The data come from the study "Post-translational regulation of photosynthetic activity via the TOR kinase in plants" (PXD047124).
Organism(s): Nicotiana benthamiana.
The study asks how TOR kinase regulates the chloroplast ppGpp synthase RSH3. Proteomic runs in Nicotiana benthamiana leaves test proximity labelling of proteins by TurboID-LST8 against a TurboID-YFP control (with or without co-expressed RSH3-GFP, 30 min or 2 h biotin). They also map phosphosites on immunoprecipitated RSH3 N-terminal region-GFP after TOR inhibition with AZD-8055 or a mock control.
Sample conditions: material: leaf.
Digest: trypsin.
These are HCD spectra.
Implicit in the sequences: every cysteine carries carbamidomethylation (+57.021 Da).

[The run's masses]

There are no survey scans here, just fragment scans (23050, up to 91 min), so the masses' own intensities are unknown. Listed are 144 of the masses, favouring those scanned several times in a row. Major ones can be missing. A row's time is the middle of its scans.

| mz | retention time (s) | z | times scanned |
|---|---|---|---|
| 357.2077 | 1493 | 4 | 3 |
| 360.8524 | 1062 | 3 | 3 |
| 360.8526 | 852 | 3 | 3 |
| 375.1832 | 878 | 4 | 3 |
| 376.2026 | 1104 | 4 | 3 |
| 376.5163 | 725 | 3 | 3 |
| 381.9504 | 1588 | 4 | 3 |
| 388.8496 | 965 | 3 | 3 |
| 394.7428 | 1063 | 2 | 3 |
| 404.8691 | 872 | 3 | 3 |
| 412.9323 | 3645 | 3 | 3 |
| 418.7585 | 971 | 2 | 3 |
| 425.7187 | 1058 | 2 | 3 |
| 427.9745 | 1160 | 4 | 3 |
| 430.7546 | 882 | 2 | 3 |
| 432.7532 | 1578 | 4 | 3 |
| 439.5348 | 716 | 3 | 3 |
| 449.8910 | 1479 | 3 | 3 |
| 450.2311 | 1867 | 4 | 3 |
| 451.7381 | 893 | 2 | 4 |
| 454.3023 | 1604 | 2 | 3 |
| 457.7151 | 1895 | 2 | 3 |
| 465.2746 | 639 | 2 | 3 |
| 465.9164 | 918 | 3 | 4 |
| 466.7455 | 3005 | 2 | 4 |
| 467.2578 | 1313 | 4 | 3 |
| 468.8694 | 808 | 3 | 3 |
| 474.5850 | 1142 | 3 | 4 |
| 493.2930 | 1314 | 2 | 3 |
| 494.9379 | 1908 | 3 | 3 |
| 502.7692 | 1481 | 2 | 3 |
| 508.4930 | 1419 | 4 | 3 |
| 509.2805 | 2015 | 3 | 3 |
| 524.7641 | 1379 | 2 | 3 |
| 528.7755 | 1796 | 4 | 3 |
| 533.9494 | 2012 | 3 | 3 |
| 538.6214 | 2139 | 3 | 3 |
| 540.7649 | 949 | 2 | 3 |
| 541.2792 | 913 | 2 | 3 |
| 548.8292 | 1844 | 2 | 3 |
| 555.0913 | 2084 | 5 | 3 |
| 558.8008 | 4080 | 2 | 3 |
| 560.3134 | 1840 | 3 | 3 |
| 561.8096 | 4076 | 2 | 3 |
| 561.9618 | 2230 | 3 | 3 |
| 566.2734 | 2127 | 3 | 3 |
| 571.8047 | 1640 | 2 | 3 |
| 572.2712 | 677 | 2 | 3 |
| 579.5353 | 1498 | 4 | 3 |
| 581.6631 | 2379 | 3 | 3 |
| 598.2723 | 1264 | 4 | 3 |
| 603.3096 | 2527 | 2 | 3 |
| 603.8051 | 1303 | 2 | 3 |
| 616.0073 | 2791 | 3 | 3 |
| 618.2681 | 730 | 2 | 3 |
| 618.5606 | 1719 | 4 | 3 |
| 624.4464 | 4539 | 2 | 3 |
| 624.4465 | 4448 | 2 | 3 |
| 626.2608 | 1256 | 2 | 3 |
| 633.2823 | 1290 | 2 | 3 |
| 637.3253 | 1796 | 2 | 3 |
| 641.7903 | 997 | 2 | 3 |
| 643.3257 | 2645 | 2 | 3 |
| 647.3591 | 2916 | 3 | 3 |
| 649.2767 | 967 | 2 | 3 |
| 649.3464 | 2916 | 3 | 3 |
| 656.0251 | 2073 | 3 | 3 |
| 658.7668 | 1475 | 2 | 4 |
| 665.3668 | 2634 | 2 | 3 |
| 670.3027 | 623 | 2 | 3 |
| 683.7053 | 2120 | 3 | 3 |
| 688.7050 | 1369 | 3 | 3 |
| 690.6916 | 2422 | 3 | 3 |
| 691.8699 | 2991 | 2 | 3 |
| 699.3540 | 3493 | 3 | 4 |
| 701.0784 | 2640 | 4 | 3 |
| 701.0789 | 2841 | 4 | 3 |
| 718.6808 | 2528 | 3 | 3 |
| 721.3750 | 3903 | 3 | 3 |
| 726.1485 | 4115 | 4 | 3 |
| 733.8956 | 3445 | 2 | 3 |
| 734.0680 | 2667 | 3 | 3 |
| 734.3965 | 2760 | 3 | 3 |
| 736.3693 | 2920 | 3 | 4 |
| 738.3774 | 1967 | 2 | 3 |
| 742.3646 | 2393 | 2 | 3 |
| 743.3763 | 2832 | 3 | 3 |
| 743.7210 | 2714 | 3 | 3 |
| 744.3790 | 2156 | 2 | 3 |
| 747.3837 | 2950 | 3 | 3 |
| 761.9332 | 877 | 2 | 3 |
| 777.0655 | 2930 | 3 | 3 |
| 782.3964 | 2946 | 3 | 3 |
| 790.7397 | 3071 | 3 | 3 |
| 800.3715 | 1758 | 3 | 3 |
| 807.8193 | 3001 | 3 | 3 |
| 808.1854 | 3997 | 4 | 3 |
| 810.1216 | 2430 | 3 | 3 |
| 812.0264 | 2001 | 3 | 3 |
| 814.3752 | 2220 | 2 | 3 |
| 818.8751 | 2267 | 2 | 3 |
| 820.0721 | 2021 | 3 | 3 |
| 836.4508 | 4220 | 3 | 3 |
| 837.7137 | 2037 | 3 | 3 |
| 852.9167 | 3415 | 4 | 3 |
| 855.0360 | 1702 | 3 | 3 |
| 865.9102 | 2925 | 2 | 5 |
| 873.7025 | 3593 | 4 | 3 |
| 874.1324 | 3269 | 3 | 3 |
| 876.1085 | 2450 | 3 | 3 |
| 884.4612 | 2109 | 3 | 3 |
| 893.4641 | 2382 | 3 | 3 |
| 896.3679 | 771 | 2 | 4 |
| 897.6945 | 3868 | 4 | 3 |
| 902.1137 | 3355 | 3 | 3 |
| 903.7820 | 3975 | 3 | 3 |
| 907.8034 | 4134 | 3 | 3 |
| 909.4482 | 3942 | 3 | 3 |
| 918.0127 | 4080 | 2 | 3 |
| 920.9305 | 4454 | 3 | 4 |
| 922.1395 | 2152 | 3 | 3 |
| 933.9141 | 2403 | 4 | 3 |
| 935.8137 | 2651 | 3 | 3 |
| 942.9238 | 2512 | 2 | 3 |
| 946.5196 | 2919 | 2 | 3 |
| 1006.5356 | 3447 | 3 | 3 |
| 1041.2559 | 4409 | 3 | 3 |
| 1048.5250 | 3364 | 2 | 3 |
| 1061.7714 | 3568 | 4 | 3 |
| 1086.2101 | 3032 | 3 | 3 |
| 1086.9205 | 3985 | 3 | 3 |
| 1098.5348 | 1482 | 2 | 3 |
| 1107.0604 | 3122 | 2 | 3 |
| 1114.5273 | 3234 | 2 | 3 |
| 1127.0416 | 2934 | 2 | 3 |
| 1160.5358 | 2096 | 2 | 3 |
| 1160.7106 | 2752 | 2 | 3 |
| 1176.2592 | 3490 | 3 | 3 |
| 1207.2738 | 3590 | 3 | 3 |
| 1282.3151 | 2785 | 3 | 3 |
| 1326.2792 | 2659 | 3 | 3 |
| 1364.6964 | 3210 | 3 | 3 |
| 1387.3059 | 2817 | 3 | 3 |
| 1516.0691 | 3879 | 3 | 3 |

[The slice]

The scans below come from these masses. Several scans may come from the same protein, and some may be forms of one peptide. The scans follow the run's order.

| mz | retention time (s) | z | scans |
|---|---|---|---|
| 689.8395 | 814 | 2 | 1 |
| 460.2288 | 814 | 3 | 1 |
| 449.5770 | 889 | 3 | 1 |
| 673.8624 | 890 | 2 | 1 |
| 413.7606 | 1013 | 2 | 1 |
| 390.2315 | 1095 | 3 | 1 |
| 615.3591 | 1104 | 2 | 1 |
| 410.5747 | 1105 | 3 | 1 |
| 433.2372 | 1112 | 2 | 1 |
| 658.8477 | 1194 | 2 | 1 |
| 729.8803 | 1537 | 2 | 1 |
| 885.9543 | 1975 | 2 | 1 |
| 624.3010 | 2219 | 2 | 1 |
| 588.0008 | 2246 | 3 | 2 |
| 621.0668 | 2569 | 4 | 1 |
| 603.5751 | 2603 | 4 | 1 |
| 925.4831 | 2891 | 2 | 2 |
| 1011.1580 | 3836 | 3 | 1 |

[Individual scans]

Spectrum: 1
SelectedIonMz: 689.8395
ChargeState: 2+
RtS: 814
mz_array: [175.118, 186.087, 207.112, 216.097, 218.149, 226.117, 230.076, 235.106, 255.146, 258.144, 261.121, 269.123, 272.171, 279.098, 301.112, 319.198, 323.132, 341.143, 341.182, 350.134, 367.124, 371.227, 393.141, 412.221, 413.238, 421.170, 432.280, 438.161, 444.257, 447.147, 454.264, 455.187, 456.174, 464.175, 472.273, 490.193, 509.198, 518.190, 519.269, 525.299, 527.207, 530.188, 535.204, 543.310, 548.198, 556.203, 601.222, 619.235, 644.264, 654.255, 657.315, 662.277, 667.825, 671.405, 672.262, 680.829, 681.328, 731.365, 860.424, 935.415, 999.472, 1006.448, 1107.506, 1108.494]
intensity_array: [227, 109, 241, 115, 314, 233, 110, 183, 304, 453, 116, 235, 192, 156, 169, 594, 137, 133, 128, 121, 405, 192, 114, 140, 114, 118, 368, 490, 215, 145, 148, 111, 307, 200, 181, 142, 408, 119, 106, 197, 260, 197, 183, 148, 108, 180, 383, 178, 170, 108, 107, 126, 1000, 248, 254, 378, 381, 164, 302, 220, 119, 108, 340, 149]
Explained peaks: 175.12 [y1]; 272.17 [y2]; 444.26 [y4]; 731.37 [y7]; 860.42 [y8]; 216.10 [b2]; 519.27 [b4]; 935.42 [b8]; 1006.45 [b9]; 1107.51 [b10]; 255.15 [y2-NH3]; 657.32 [y6-NH3]; 999.47 [y9-NH3]; 680.83 [precursor-H2O++]; 681.33 [precursor-NH3++]
Proposed sequence: TNFREGTEATPR
Assignment confidence: 0.99

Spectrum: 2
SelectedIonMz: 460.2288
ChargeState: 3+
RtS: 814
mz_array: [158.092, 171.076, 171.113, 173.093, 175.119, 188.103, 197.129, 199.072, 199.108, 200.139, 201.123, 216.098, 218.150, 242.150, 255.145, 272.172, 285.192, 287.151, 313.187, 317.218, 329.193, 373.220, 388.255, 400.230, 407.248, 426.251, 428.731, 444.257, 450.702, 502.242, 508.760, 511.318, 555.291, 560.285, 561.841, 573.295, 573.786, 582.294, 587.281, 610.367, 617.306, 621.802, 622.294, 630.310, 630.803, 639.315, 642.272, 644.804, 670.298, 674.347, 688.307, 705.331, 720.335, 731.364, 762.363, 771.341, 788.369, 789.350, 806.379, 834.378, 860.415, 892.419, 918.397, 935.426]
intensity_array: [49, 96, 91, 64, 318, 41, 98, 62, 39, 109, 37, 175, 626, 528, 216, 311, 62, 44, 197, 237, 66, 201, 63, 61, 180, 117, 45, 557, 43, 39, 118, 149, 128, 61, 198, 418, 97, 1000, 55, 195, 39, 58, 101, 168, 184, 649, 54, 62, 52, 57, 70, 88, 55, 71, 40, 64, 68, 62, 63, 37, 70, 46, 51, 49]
Same neutral mass as scan 1, in a different charge state and at about the same time. Shared peaks include scan 1's b2, b8, y1, y2, y4, y7 and y8.
Explained peaks: 175.12 [y1]; 272.17 [y2]; 373.22 [y3]; 444.26 [y4]; 573.30 [y5]; 287.15 [y5++]; 674.35 [y6]; 731.36 [y7]; 860.42 [y8]; 508.76 [y9++]; 582.29 [y10++]; 639.32 [y11++]; 216.10 [b2]; 705.33 [b6]; 806.38 [b7]; 935.43 [b8]; 158.09 [y1-NH3]; 255.15 [y2-NH3]; 555.29 [y5-H2O]; 573.79 [y10-NH3++]; 630.80 [y11-NH3++]; 199.07 [b2-NH3]; 502.24 [b4-NH3]; 688.31 [b6-NH3]; 788.37 [b7-H2O]; 789.35 [b7-NH3]; 918.40 [b8-NH3]; 188.10 [a2]; 171.11 [internal TP-CO]; 173.09 [internal AT]; 199.11 [internal TP]
Proposed sequence: TNFREGTEATPR
Assignment confidence: 0.99

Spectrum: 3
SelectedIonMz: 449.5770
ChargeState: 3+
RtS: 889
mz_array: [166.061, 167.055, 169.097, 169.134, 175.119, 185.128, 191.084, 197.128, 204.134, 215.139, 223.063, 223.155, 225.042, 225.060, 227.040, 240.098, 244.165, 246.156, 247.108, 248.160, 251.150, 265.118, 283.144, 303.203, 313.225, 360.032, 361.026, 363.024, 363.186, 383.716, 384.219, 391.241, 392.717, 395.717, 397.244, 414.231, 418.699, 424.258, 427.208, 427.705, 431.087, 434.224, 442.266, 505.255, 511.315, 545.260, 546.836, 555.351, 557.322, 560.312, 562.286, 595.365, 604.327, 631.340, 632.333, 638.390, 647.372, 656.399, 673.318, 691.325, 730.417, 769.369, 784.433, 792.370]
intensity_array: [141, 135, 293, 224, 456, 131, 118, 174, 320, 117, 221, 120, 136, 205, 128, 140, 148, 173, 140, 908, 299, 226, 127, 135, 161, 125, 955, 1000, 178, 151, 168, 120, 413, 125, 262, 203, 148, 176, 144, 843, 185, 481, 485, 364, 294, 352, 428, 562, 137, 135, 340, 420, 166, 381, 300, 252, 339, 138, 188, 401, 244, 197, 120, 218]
Explained peaks: 248.16 [y2]; 363.19 [y3]; 434.22 [y4]; 562.29 [y5]; 691.33 [y6]; 792.37 [y7]; 313.23 [b3]; 442.27 [b4]; 555.35 [b5]; 656.40 [b6]; 545.26 [y5-NH3]; 673.32 [y6-H2O]; 424.26 [b4-H2O]; 638.39 [b6-H2O]; 384.22 [b7-H2O++]
Proposed sequence: KAIELTEQADTK
Assignment confidence: 0.99

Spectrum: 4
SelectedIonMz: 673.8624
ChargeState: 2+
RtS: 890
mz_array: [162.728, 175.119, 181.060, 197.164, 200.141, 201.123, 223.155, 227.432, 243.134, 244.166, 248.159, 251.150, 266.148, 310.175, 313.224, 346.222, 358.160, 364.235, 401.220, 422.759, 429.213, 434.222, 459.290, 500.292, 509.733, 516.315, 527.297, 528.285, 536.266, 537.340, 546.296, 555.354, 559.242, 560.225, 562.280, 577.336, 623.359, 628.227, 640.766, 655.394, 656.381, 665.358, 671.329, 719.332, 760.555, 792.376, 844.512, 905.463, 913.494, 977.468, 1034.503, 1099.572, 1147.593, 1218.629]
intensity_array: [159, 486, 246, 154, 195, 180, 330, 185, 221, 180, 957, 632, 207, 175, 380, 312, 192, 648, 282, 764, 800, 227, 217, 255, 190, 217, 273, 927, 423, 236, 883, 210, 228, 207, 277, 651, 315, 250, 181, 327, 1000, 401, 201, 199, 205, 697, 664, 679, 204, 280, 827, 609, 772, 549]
Same neutral mass as scan 3, in a different charge state and at about the same time. The peaks in common include that scan's b3, b5, y2, y4, y5 and y7.
Explained peaks: 248.16 [y2]; 434.22 [y4]; 562.28 [y5]; 792.38 [y7]; 905.46 [y8]; 1034.50 [y9]; 1147.59 [y10]; 1218.63 [y11]; 200.14 [b2]; 313.22 [b3]; 555.35 [b5]; 913.49 [b8]; 1099.57 [b10]; 537.34 [b5-H2O]; 665.36 [precursor-NH3++]
Proposed sequence: KAIELTEQADTK
Assignment confidence: 0.99

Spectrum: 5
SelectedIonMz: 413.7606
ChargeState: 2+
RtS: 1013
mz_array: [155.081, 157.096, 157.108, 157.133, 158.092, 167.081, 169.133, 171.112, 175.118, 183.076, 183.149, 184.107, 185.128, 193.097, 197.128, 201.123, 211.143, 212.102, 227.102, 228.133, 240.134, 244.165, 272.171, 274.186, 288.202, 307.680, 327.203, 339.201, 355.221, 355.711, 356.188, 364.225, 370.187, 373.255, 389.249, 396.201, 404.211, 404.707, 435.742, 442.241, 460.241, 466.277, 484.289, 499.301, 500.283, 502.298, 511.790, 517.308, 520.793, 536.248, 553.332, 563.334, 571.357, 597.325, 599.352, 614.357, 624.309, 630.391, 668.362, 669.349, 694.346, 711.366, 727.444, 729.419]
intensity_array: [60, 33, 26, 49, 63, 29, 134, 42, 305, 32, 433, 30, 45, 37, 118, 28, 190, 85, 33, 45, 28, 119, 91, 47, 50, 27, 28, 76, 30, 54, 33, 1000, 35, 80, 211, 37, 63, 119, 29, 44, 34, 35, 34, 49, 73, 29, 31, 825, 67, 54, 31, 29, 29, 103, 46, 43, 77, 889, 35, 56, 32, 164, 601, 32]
Explained peaks: 175.12 [y1]; 288.20 [y2]; 389.25 [y3]; 517.31 [y4]; 630.39 [y5]; 727.44 [y6]; 364.23 [y6++]; 197.13 [b2]; 157.11 [y1-H2O]; 158.09 [y1-NH3]; 499.30 [y4-H2O]; 500.28 [y4-NH3]; 355.22 [y6-H2O++]; 355.71 [y6-NH3++]; 169.13 [a2]; 183.15 [internal PL-CO]; 211.14 [internal PL]; 339.20 [internal PLQ]; 553.33 [internal PLQTI]
Proposed sequence: VPLQTIR
Assignment confidence: 0.99

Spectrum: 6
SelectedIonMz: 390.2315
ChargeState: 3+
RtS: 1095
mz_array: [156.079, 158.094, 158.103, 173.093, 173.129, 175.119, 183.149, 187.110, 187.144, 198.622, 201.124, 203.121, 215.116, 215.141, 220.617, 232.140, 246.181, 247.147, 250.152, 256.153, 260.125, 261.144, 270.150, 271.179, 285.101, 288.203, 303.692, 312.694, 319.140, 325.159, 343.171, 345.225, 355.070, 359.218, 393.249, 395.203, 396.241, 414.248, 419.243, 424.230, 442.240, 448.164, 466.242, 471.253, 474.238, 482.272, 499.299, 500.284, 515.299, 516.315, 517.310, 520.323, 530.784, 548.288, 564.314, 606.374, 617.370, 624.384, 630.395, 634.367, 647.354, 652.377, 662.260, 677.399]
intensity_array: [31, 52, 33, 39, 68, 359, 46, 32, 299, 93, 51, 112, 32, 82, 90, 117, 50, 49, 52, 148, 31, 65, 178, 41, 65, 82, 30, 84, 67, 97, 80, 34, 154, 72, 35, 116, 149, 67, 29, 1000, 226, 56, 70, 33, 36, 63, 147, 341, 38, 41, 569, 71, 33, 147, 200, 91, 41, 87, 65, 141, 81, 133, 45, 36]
Against scan 5, the neutral mass is about 342.17 Da heavier. Shared peaks include that scan's y1, y2, y4 and y5.
Explained peaks: 175.12 [y1]; 288.20 [y2]; 517.31 [y4]; 630.40 [y5]; 520.32 [y9++]; 343.17 [b3]; 442.24 [b4]; 270.15 [b5++]; 652.38 [b6]; 158.09 [y1-NH3]; 271.18 [y2-NH3]; 499.30 [y4-H2O]; 500.28 [y4-NH3]; 250.15 [y4-H2O++]; 325.16 [b3-H2O]; 424.23 [b4-H2O]; 261.14 [b5-H2O++]; 634.37 [b6-H2O]; 414.25 [a4]; 624.38 [a6]; 187.14 [internal TI-CO]; 215.14 [internal TI]
Proposed sequence: EGRVPLQTIR
Assignment confidence: 0.99

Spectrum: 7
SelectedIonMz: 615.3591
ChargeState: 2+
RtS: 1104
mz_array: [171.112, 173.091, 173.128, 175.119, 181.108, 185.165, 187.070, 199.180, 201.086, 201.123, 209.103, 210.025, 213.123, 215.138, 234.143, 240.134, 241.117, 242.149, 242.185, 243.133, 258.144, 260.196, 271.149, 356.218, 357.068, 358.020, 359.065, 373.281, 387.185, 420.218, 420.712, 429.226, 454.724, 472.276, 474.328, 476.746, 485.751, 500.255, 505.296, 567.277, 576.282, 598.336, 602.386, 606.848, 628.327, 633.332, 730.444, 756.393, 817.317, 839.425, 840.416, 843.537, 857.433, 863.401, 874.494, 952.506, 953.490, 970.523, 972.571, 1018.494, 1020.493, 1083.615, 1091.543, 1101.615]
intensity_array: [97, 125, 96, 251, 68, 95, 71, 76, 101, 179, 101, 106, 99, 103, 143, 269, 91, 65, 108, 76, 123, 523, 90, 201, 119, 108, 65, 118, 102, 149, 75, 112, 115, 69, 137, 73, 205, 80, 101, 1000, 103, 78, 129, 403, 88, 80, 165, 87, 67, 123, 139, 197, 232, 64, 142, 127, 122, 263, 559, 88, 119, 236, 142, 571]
Explained peaks: 260.20 [y2]; 373.28 [y3]; 474.33 [y4]; 602.39 [y5]; 730.44 [y6]; 843.54 [y7]; 972.57 [y8]; 1101.62 [y9]; 258.14 [b2]; 387.19 [b3]; 628.33 [b5]; 756.39 [b6]; 857.43 [b7]; 429.23 [b7++]; 970.52 [b8]; 1083.62 [b9]; 242.19 [y2-H2O]; 240.13 [b2-H2O]; 241.12 [b2-NH3]; 839.43 [b7-H2O]; 840.42 [b7-NH3]; 420.22 [b7-H2O++]; 420.71 [b7-NH3++]; 952.51 [b8-H2O]; 953.49 [b8-NH3]; 606.85 [precursor-NH3++]; 215.14 [internal TI]; 242.15 [internal LQ]; 243.13 [internal EL]
Proposed sequence: KEELQQTILK
Assignment confidence: 0.99

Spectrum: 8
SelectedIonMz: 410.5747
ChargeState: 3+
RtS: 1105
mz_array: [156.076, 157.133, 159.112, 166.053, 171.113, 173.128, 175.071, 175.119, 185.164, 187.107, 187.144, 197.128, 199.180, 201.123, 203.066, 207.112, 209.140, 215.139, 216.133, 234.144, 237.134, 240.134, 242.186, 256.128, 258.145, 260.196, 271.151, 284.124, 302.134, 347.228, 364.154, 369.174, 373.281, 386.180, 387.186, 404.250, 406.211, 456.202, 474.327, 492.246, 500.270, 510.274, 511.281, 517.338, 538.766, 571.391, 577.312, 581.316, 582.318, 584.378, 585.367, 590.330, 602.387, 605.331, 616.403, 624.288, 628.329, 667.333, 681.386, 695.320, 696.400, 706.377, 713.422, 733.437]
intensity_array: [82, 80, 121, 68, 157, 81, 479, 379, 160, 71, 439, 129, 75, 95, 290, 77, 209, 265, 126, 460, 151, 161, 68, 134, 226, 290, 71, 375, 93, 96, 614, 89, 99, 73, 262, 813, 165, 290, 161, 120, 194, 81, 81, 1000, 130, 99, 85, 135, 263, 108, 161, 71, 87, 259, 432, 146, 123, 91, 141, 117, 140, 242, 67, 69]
Same neutral mass as scan 7, at another charge and at about the same time. Recurring here: that scan's b2, b3, b5, y2, y3, y4 and y5.
Explained peaks: 260.20 [y2]; 373.28 [y3]; 187.14 [y3++]; 474.33 [y4]; 602.39 [y5]; 258.15 [b2]; 387.19 [b3]; 500.27 [b4]; 628.33 [b5]; 242.19 [y2-H2O]; 584.38 [y5-H2O]; 713.42 [y6-NH3]; 240.13 [b2-H2O]; 369.17 [b3-H2O]
Proposed sequence: KEELQQTILK
Assignment confidence: 0.99

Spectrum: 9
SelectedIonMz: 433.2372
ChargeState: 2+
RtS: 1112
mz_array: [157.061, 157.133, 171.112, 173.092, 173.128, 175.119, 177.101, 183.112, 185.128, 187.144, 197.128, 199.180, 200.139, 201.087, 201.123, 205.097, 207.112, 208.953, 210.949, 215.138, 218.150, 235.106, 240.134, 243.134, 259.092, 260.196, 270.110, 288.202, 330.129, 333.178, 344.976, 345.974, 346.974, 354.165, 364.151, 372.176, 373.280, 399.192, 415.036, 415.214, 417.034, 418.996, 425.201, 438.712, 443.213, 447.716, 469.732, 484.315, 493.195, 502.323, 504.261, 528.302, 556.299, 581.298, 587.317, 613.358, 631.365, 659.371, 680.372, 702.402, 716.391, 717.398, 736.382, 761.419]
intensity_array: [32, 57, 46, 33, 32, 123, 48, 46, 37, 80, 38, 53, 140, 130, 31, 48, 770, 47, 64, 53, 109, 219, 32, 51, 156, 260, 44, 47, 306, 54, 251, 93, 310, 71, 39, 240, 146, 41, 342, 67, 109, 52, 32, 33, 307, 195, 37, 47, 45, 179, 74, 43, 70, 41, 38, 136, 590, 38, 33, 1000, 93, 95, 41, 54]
Explained peaks: 260.20 [y2]; 373.28 [y3]; 502.32 [y4]; 631.37 [y5]; 702.40 [y6]; 235.11 [b2]; 364.15 [b3]; 493.20 [b4]; 484.32 [y4-H2O]; 613.36 [y5-H2O]; 207.11 [a2]; 173.09 [internal AE-CO]; 201.09 [internal AE]; 215.14 [internal EL-CO]; 243.13 [internal EL]; 259.09 [internal EE]; 330.13 [internal AEE]; 354.17 [internal EEL-H2O]; 372.18 [internal EEL]; 443.21 [internal AEEL]
Proposed sequence: YAEELIK
Assignment confidence: 0.98

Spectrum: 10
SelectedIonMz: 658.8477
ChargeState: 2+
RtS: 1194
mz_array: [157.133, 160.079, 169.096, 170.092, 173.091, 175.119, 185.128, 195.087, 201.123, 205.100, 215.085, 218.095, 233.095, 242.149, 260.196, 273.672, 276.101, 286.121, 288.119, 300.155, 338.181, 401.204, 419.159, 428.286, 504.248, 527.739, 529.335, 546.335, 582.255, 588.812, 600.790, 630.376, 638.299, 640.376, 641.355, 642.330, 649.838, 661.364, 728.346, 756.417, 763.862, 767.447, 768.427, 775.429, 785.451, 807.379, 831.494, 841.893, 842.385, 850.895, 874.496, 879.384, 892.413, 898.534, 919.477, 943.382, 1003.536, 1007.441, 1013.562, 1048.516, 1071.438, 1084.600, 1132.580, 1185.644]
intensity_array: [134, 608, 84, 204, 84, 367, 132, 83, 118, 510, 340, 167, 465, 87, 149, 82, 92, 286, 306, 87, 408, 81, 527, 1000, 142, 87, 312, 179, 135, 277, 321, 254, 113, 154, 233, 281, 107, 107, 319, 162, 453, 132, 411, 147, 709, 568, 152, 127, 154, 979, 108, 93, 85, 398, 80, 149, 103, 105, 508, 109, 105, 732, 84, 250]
Explained peaks: 260.20 [y2]; 428.29 [y4]; 529.34 [y5]; 785.45 [y7]; 898.53 [y8]; 1013.56 [y9]; 1084.60 [y10]; 1185.64 [y11]; 233.10 [b2]; 419.16 [b4]; 767.45 [y7-H2O]; 768.43 [y7-NH3]; 215.09 [b2-H2O]; 286.12 [b3-H2O]; 205.10 [a2]; 649.84 [precursor-H2O++]; 157.13 [internal AI-CO]; 169.10 [internal PA]; 173.09 [internal TA]; 185.13 [internal AI]; 242.15 [internal IQ]; 288.12 [internal TAD]; 300.16 [internal ADI]; 401.20 [internal TADI]
Proposed sequence: MTADIQQTPAIK
Assignment confidence: 0.99

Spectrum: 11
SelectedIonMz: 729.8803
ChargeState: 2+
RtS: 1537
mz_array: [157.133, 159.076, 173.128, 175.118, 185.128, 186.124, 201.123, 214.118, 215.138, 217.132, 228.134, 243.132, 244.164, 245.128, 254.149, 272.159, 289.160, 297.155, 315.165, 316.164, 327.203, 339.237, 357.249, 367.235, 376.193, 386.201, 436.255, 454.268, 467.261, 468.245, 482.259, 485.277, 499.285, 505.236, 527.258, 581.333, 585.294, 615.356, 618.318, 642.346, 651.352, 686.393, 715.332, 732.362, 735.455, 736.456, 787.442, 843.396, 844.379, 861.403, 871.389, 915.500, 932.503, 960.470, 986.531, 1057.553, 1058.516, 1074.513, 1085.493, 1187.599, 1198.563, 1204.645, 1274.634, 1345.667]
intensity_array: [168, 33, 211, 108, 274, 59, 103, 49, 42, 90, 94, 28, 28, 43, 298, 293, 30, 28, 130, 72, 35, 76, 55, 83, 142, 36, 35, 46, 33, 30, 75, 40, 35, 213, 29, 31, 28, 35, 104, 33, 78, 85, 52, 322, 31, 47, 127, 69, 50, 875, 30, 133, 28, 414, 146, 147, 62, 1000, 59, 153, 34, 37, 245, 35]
Explained peaks: 175.12 [y1]; 289.16 [y2]; 376.19 [y3]; 505.24 [y4]; 618.32 [y5]; 732.36 [y6]; 861.40 [y7]; 960.47 [y8]; 1074.51 [y9]; 1187.60 [y10]; 1274.63 [y11]; 1345.67 [y12]; 185.13 [b2]; 272.16 [b3]; 499.29 [b5]; 715.33 [y6-NH3]; 843.40 [y7-H2O]; 844.38 [y7-NH3]; 585.29 [y10-H2O++]; 254.15 [b3-H2O]; 367.24 [b4-H2O]; 482.26 [b5-NH3]; 581.33 [b6-NH3]; 157.13 [a2]; 244.16 [a3]; 173.13 [internal SI-CO]; 186.12 [internal NV-CO]; 201.12 [internal SI]; 214.12 [internal NV]; 215.14 [internal IE-CO]; 228.13 [internal IN]; 243.13 [internal IE]; 297.16 [internal SIN-H2O]; 315.17 [internal SIN]; 327.20 [internal INV]; 386.20 [internal ASIN]
Proposed sequence: LASINVENIESNR
Assignment confidence: 0.99
Probable second peptide in the scan: GTPFAAQTAAANAIR, charge 2, m/z 730.39; its peaks: 159.08 [b2]; 615.36 [y6]; 686.39 [y7]; 787.44 [y8]; 915.50 [y9]; 986.53 [y10]; 1204.65 [y12]

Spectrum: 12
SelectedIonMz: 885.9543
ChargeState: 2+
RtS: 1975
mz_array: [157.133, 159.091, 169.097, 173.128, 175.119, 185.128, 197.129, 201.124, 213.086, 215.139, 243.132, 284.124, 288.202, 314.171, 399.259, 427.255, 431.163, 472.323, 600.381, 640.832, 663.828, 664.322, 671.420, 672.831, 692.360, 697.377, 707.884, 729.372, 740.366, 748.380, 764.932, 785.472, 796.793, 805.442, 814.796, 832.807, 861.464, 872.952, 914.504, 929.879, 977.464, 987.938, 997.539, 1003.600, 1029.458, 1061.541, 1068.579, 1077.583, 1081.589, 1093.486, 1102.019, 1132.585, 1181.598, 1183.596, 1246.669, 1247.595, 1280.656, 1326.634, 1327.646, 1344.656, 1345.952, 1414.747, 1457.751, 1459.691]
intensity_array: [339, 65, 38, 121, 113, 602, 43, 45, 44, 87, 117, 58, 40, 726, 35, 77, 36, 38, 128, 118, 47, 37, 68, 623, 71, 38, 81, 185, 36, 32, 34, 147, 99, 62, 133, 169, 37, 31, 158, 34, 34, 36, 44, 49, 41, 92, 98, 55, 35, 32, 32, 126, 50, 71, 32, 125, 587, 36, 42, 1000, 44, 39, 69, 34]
Explained peaks: 175.12 [y1]; 288.20 [y2]; 472.32 [y4]; 600.38 [y6]; 671.42 [y7]; 914.50 [y9]; 1061.54 [y10]; 1132.59 [y11]; 1247.60 [y12]; 1344.66 [y13]; 672.83 [y13++]; 1457.75 [y14]; 729.37 [y14++]; 185.13 [b2]; 314.17 [b3]; 427.26 [b4]; 997.54 [y10-CH4SO]; 1068.58 [y11-CH4SO]; 1280.66 [y13-CH4SO]; 1326.63 [y13-H2O]; 640.83 [y13-CH4SO++]; 663.83 [y13-H2O++]; 664.32 [y13-NH3++]; 697.38 [y14-CH4SO++]; 692.36 [b7-H2O]; 157.13 [a2]; 399.26 [a4]; 213.09 [internal PD]; 215.14 [internal IE-CO]; 243.13 [internal IE]; 284.12 [internal PDA]; 1327.65 [y13-H2O isotope]
Proposed sequence: AIELPDAM[+15.9949]ENAGAALIR
Assignment confidence: 0.99

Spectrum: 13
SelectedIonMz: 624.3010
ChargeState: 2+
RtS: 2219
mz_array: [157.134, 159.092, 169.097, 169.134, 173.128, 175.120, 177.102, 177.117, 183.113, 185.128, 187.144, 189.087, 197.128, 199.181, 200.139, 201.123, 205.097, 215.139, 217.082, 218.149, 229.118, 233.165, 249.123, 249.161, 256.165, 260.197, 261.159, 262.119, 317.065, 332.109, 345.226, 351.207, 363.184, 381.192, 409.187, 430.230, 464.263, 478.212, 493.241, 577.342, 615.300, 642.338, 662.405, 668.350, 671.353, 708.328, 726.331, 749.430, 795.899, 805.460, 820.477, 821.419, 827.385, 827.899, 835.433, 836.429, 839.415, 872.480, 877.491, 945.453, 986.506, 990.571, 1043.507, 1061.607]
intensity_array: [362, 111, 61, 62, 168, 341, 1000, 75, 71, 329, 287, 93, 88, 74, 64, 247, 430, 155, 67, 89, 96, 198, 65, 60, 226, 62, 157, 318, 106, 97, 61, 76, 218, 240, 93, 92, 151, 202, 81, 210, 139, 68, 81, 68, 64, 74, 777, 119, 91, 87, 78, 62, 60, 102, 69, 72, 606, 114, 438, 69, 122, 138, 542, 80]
Explained peaks: 363.18 [y3]; 478.21 [y4]; 726.33 [y6]; 839.42 [y7]; 1043.51 [y9]; 205.10 [b2]; 262.12 [b3]; 409.19 [b4]; 177.10 [a2]; 381.19 [a4]; 615.30 [precursor-H2O++]; 187.14 [internal IT-CO]; 189.09 [internal SE-CO]; 197.13 [internal IT-H2O]; 215.14 [internal IT]; 217.08 [internal SE]; 233.17 [internal FI-CO]; 249.12 [internal TF]; 261.16 [internal FI]; 332.11 [internal DSE]
Proposed sequence: GFGFITFDSEK
Assignment confidence: 0.99

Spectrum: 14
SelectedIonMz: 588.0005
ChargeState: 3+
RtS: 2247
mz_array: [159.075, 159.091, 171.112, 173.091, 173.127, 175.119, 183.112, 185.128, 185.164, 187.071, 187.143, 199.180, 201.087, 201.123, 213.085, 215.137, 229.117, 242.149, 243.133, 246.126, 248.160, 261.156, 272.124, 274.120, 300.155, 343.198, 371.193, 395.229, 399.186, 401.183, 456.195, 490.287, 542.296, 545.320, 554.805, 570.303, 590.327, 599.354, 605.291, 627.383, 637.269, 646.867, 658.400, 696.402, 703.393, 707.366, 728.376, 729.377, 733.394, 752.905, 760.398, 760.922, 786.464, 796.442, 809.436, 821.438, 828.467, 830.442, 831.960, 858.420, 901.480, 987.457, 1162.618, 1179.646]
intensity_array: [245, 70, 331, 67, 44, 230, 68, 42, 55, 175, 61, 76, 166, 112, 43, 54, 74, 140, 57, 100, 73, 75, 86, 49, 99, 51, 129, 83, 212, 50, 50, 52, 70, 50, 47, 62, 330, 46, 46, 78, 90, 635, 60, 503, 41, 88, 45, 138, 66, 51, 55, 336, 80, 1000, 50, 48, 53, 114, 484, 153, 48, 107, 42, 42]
Explained peaks: 175.12 [y1]; 490.29 [y8++]; 554.81 [y9++]; 1179.65 [y10]; 590.33 [y10++]; 646.87 [y11++]; 696.40 [y12++]; 760.92 [y13++]; 796.44 [y14++]; 831.96 [y15++]; 171.11 [b2]; 242.15 [b3]; 371.19 [b4]; 1162.62 [y10-NH3]; 343.20 [a4]; 173.09 [internal TA]; 173.13 [internal TV-CO]; 183.11 [internal TV-H2O]; 185.13 [internal IA]; 201.09 [internal AE]; 201.12 [internal TV]; 229.12 [internal EV]; 272.12 [internal AAE]; 300.16 [internal AEV]
Proposed sequence: VAAEVIAEYTVTALRR
Assignment confidence: 0.99

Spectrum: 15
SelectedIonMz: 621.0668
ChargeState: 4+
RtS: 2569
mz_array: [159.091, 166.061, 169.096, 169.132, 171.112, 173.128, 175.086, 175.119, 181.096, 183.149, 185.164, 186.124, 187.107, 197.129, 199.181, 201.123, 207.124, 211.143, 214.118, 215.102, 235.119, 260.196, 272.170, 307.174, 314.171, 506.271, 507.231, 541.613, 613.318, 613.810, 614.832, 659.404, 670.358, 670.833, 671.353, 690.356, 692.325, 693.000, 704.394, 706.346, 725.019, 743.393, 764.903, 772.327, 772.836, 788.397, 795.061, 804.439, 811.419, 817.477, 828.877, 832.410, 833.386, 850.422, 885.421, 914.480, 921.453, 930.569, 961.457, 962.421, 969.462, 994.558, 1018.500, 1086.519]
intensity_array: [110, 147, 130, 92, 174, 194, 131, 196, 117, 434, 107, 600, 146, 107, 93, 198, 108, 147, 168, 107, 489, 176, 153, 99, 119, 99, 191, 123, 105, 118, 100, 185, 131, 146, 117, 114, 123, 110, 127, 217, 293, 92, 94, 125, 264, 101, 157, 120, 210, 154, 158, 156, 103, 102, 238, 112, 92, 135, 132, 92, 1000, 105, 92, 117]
Explained peaks: 175.12 [y1]; 507.23 [y5]; 772.33 [y13++]; 828.88 [y14++]; 885.42 [y15++]; 969.46 [y17++]; 692.33 [y18+++]; 1086.52 [y19++]; 197.13 [b2]; 914.48 [b16++]; 169.13 [a2]
Proposed sequence: VPLPHPALLEEMRESQFGMGSR
Assignment confidence: 0.90

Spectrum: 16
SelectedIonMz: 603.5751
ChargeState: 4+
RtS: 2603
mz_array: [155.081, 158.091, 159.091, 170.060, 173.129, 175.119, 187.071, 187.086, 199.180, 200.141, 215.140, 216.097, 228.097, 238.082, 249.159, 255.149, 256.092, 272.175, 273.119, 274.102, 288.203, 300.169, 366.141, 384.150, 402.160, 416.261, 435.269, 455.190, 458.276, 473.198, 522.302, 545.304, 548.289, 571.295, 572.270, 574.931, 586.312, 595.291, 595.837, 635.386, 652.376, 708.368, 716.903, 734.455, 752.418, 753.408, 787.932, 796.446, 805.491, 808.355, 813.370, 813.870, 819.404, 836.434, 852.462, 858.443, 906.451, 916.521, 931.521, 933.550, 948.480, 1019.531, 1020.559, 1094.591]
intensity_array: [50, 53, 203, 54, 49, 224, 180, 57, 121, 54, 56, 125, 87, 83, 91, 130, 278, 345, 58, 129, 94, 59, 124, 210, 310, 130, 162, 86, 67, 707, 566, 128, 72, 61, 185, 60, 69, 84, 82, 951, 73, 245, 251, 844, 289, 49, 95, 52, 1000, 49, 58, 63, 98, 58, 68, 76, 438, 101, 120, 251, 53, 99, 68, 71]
Explained peaks: 175.12 [y1]; 416.26 [y3]; 545.30 [y4]; 708.37 [y5]; 836.43 [y6]; 933.55 [b9]; 595.84 [b11++]; 652.38 [b12++]; 716.90 [b13++]; 752.42 [b14++]; 787.93 [b15++]; 158.09 [y1-NH3]; 819.40 [y6-NH3]; 458.28 [b9-H2O++]; 522.30 [b10-H2O++]
Proposed sequence: LAATHVALRQELEAAQYELQR with an M+1 precursor
Assignment confidence: 0.95

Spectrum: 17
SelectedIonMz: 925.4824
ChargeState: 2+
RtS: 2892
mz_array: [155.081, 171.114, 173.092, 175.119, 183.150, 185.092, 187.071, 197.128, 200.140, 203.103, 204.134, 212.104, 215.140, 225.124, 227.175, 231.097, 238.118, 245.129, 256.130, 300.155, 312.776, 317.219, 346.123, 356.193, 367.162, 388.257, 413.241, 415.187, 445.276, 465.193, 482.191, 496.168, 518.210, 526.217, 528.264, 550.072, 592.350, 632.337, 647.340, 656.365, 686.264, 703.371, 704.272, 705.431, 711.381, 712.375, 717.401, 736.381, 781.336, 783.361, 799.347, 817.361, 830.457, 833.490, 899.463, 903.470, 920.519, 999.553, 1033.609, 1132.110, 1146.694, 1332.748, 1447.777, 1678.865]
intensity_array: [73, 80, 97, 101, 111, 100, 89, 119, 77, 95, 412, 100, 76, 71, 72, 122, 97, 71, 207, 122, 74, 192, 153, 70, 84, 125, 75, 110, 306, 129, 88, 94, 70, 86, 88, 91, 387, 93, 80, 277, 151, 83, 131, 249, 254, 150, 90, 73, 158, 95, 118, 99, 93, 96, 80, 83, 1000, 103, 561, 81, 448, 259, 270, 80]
Explained peaks: 204.13 [y2]; 317.22 [y3]; 388.26 [y4]; 445.28 [y5]; 592.35 [y6]; 705.43 [y7]; 833.49 [y8]; 920.52 [y9]; 1033.61 [y10]; 1146.69 [y11]; 1332.75 [y13]; 1447.78 [y14]; 173.09 [b2]; 518.21 [b5]; 704.27 [b7]; 817.36 [b8]; 155.08 [b2-H2O]; 256.13 [b3-H2O]; 686.26 [b7-H2O]; 799.35 [b8-H2O]; 171.11 [internal IG]; 185.09 [internal TT-H2O]; 187.07 [internal GE]; 203.10 [internal TT]; 227.18 [internal LI]; 231.10 [internal TE]; 300.16 [internal GEL]; 346.12 [internal TED]; 413.24 [internal GELI]
Proposed sequence: ATTEDGELISQLFGAIGK
Assignment confidence: 0.99

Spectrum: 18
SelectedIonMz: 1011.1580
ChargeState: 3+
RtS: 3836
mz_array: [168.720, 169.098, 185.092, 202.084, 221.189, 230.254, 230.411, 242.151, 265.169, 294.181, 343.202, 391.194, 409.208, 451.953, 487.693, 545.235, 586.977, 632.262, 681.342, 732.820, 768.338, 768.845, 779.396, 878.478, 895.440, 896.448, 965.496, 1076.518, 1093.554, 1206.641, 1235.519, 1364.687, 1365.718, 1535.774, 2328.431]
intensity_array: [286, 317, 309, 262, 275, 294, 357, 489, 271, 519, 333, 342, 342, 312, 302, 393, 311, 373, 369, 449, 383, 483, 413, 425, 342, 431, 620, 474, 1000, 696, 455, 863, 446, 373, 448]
Explained peaks: 294.18 [y2]; 409.21 [y3]; 779.40 [y6]; 965.50 [y8]; 1093.55 [y9]; 1206.64 [y10]; 545.24 [b5]; 632.26 [b6]; 391.19 [y3-H2O]; 1076.52 [y9-NH3]; 1235.52 [b11-H2O]; 202.08 [a2]; 169.10 [internal PA]; 242.15 [internal LQ]
Proposed sequence: NDPAFSYEETVQTAISALQSVLQEDFK with an M+1 precursor
Assignment confidence: 0.90

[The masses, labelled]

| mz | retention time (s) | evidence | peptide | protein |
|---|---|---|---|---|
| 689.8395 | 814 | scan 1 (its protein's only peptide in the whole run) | TNFREGTEATPR | Ribosomal protein L37 (A0A1U7X7P3) (rests on one peptide) |
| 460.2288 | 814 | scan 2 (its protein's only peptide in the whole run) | TNFREGTEATPR | Ribosomal protein L37 (A0A1U7X7P3) (rests on one peptide) |
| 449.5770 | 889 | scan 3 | KAIELTEQADTK | rps3 |
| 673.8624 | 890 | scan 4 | KAIELTEQADTK | rps3 |
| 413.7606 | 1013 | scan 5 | VPLQTIR | rps3 |
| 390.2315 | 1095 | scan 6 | EGRVPLQTIR | rps3 |
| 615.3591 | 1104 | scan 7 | KEELQQTILK | TRXh |
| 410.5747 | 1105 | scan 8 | KEELQQTILK | TRXh |
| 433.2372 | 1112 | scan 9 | YAEELIK | Fructose-bisphosphate aldolase (A0A1U7YCG5) |
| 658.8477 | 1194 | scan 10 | MTADIQQTPAIK | Protein FLX-like 1 (A0A1U7WJ63) |
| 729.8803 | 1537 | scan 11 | LASINVENIESNR | Fructose-bisphosphate aldolase (A0A1U7YCG5) |
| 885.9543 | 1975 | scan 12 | AIELPDAM[+15.9949]ENAGAALIR | RuBisCO large subunit-binding protein subunit alpha (A0A1U7YDA0) |
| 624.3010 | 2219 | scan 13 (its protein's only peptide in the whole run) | GFGFITFDSEK | Heterogeneous nuclear ribonucleoprotein 1 (A0A1U7VWW5) (rests on one peptide) |
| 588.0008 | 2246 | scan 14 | VAAEVIAEYTVTALRR | Fructose-bisphosphate aldolase (A0A1U7YCG5) |
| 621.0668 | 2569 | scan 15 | VPLPHPALLEEMRESQFGMGSR | Protein FLX-like 1 (A0A1U7WJ63) |
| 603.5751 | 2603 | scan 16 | LAATHVALRQELEAAQYELQR with an M+1 precursor | Protein FLX-like 1 (A0A1U7WJ63) |
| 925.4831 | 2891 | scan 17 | ATTEDGELISQLFGAIGK | Pyrroline-5-carboxylate reductase (A0A1U7WHP0) |
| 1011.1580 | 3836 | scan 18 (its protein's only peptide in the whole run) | NDPAFSYEETVQTAISALQSVLQEDFK with an M+1 precursor | PAA1 (rests on one peptide) |

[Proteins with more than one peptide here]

- Scans 3, 4, 5 and 6: 3 peptides of Small ribosomal subunit protein uS3c (rps3, Q3C1L6, Nicotiana sylvestris). These scans cover residues 147-158 and 181-190 of its 218 residues.
- Scans 9, 11 and 14: 3 peptides of Fructose-bisphosphate aldolase (LOC104245697, A0A1U7YCG5, Nicotiana sylvestris). These scans cover residues 8-14, 40-52 and 238-253 of its 357 residues.
- Scans 10, 15 and 16: 3 peptides of Protein FLX-like 1 (LOC104226908, A0A1U7WJ63, Nicotiana sylvestris). These scans cover residues 34-55, 85-105 and 176-187 of its 319 residues.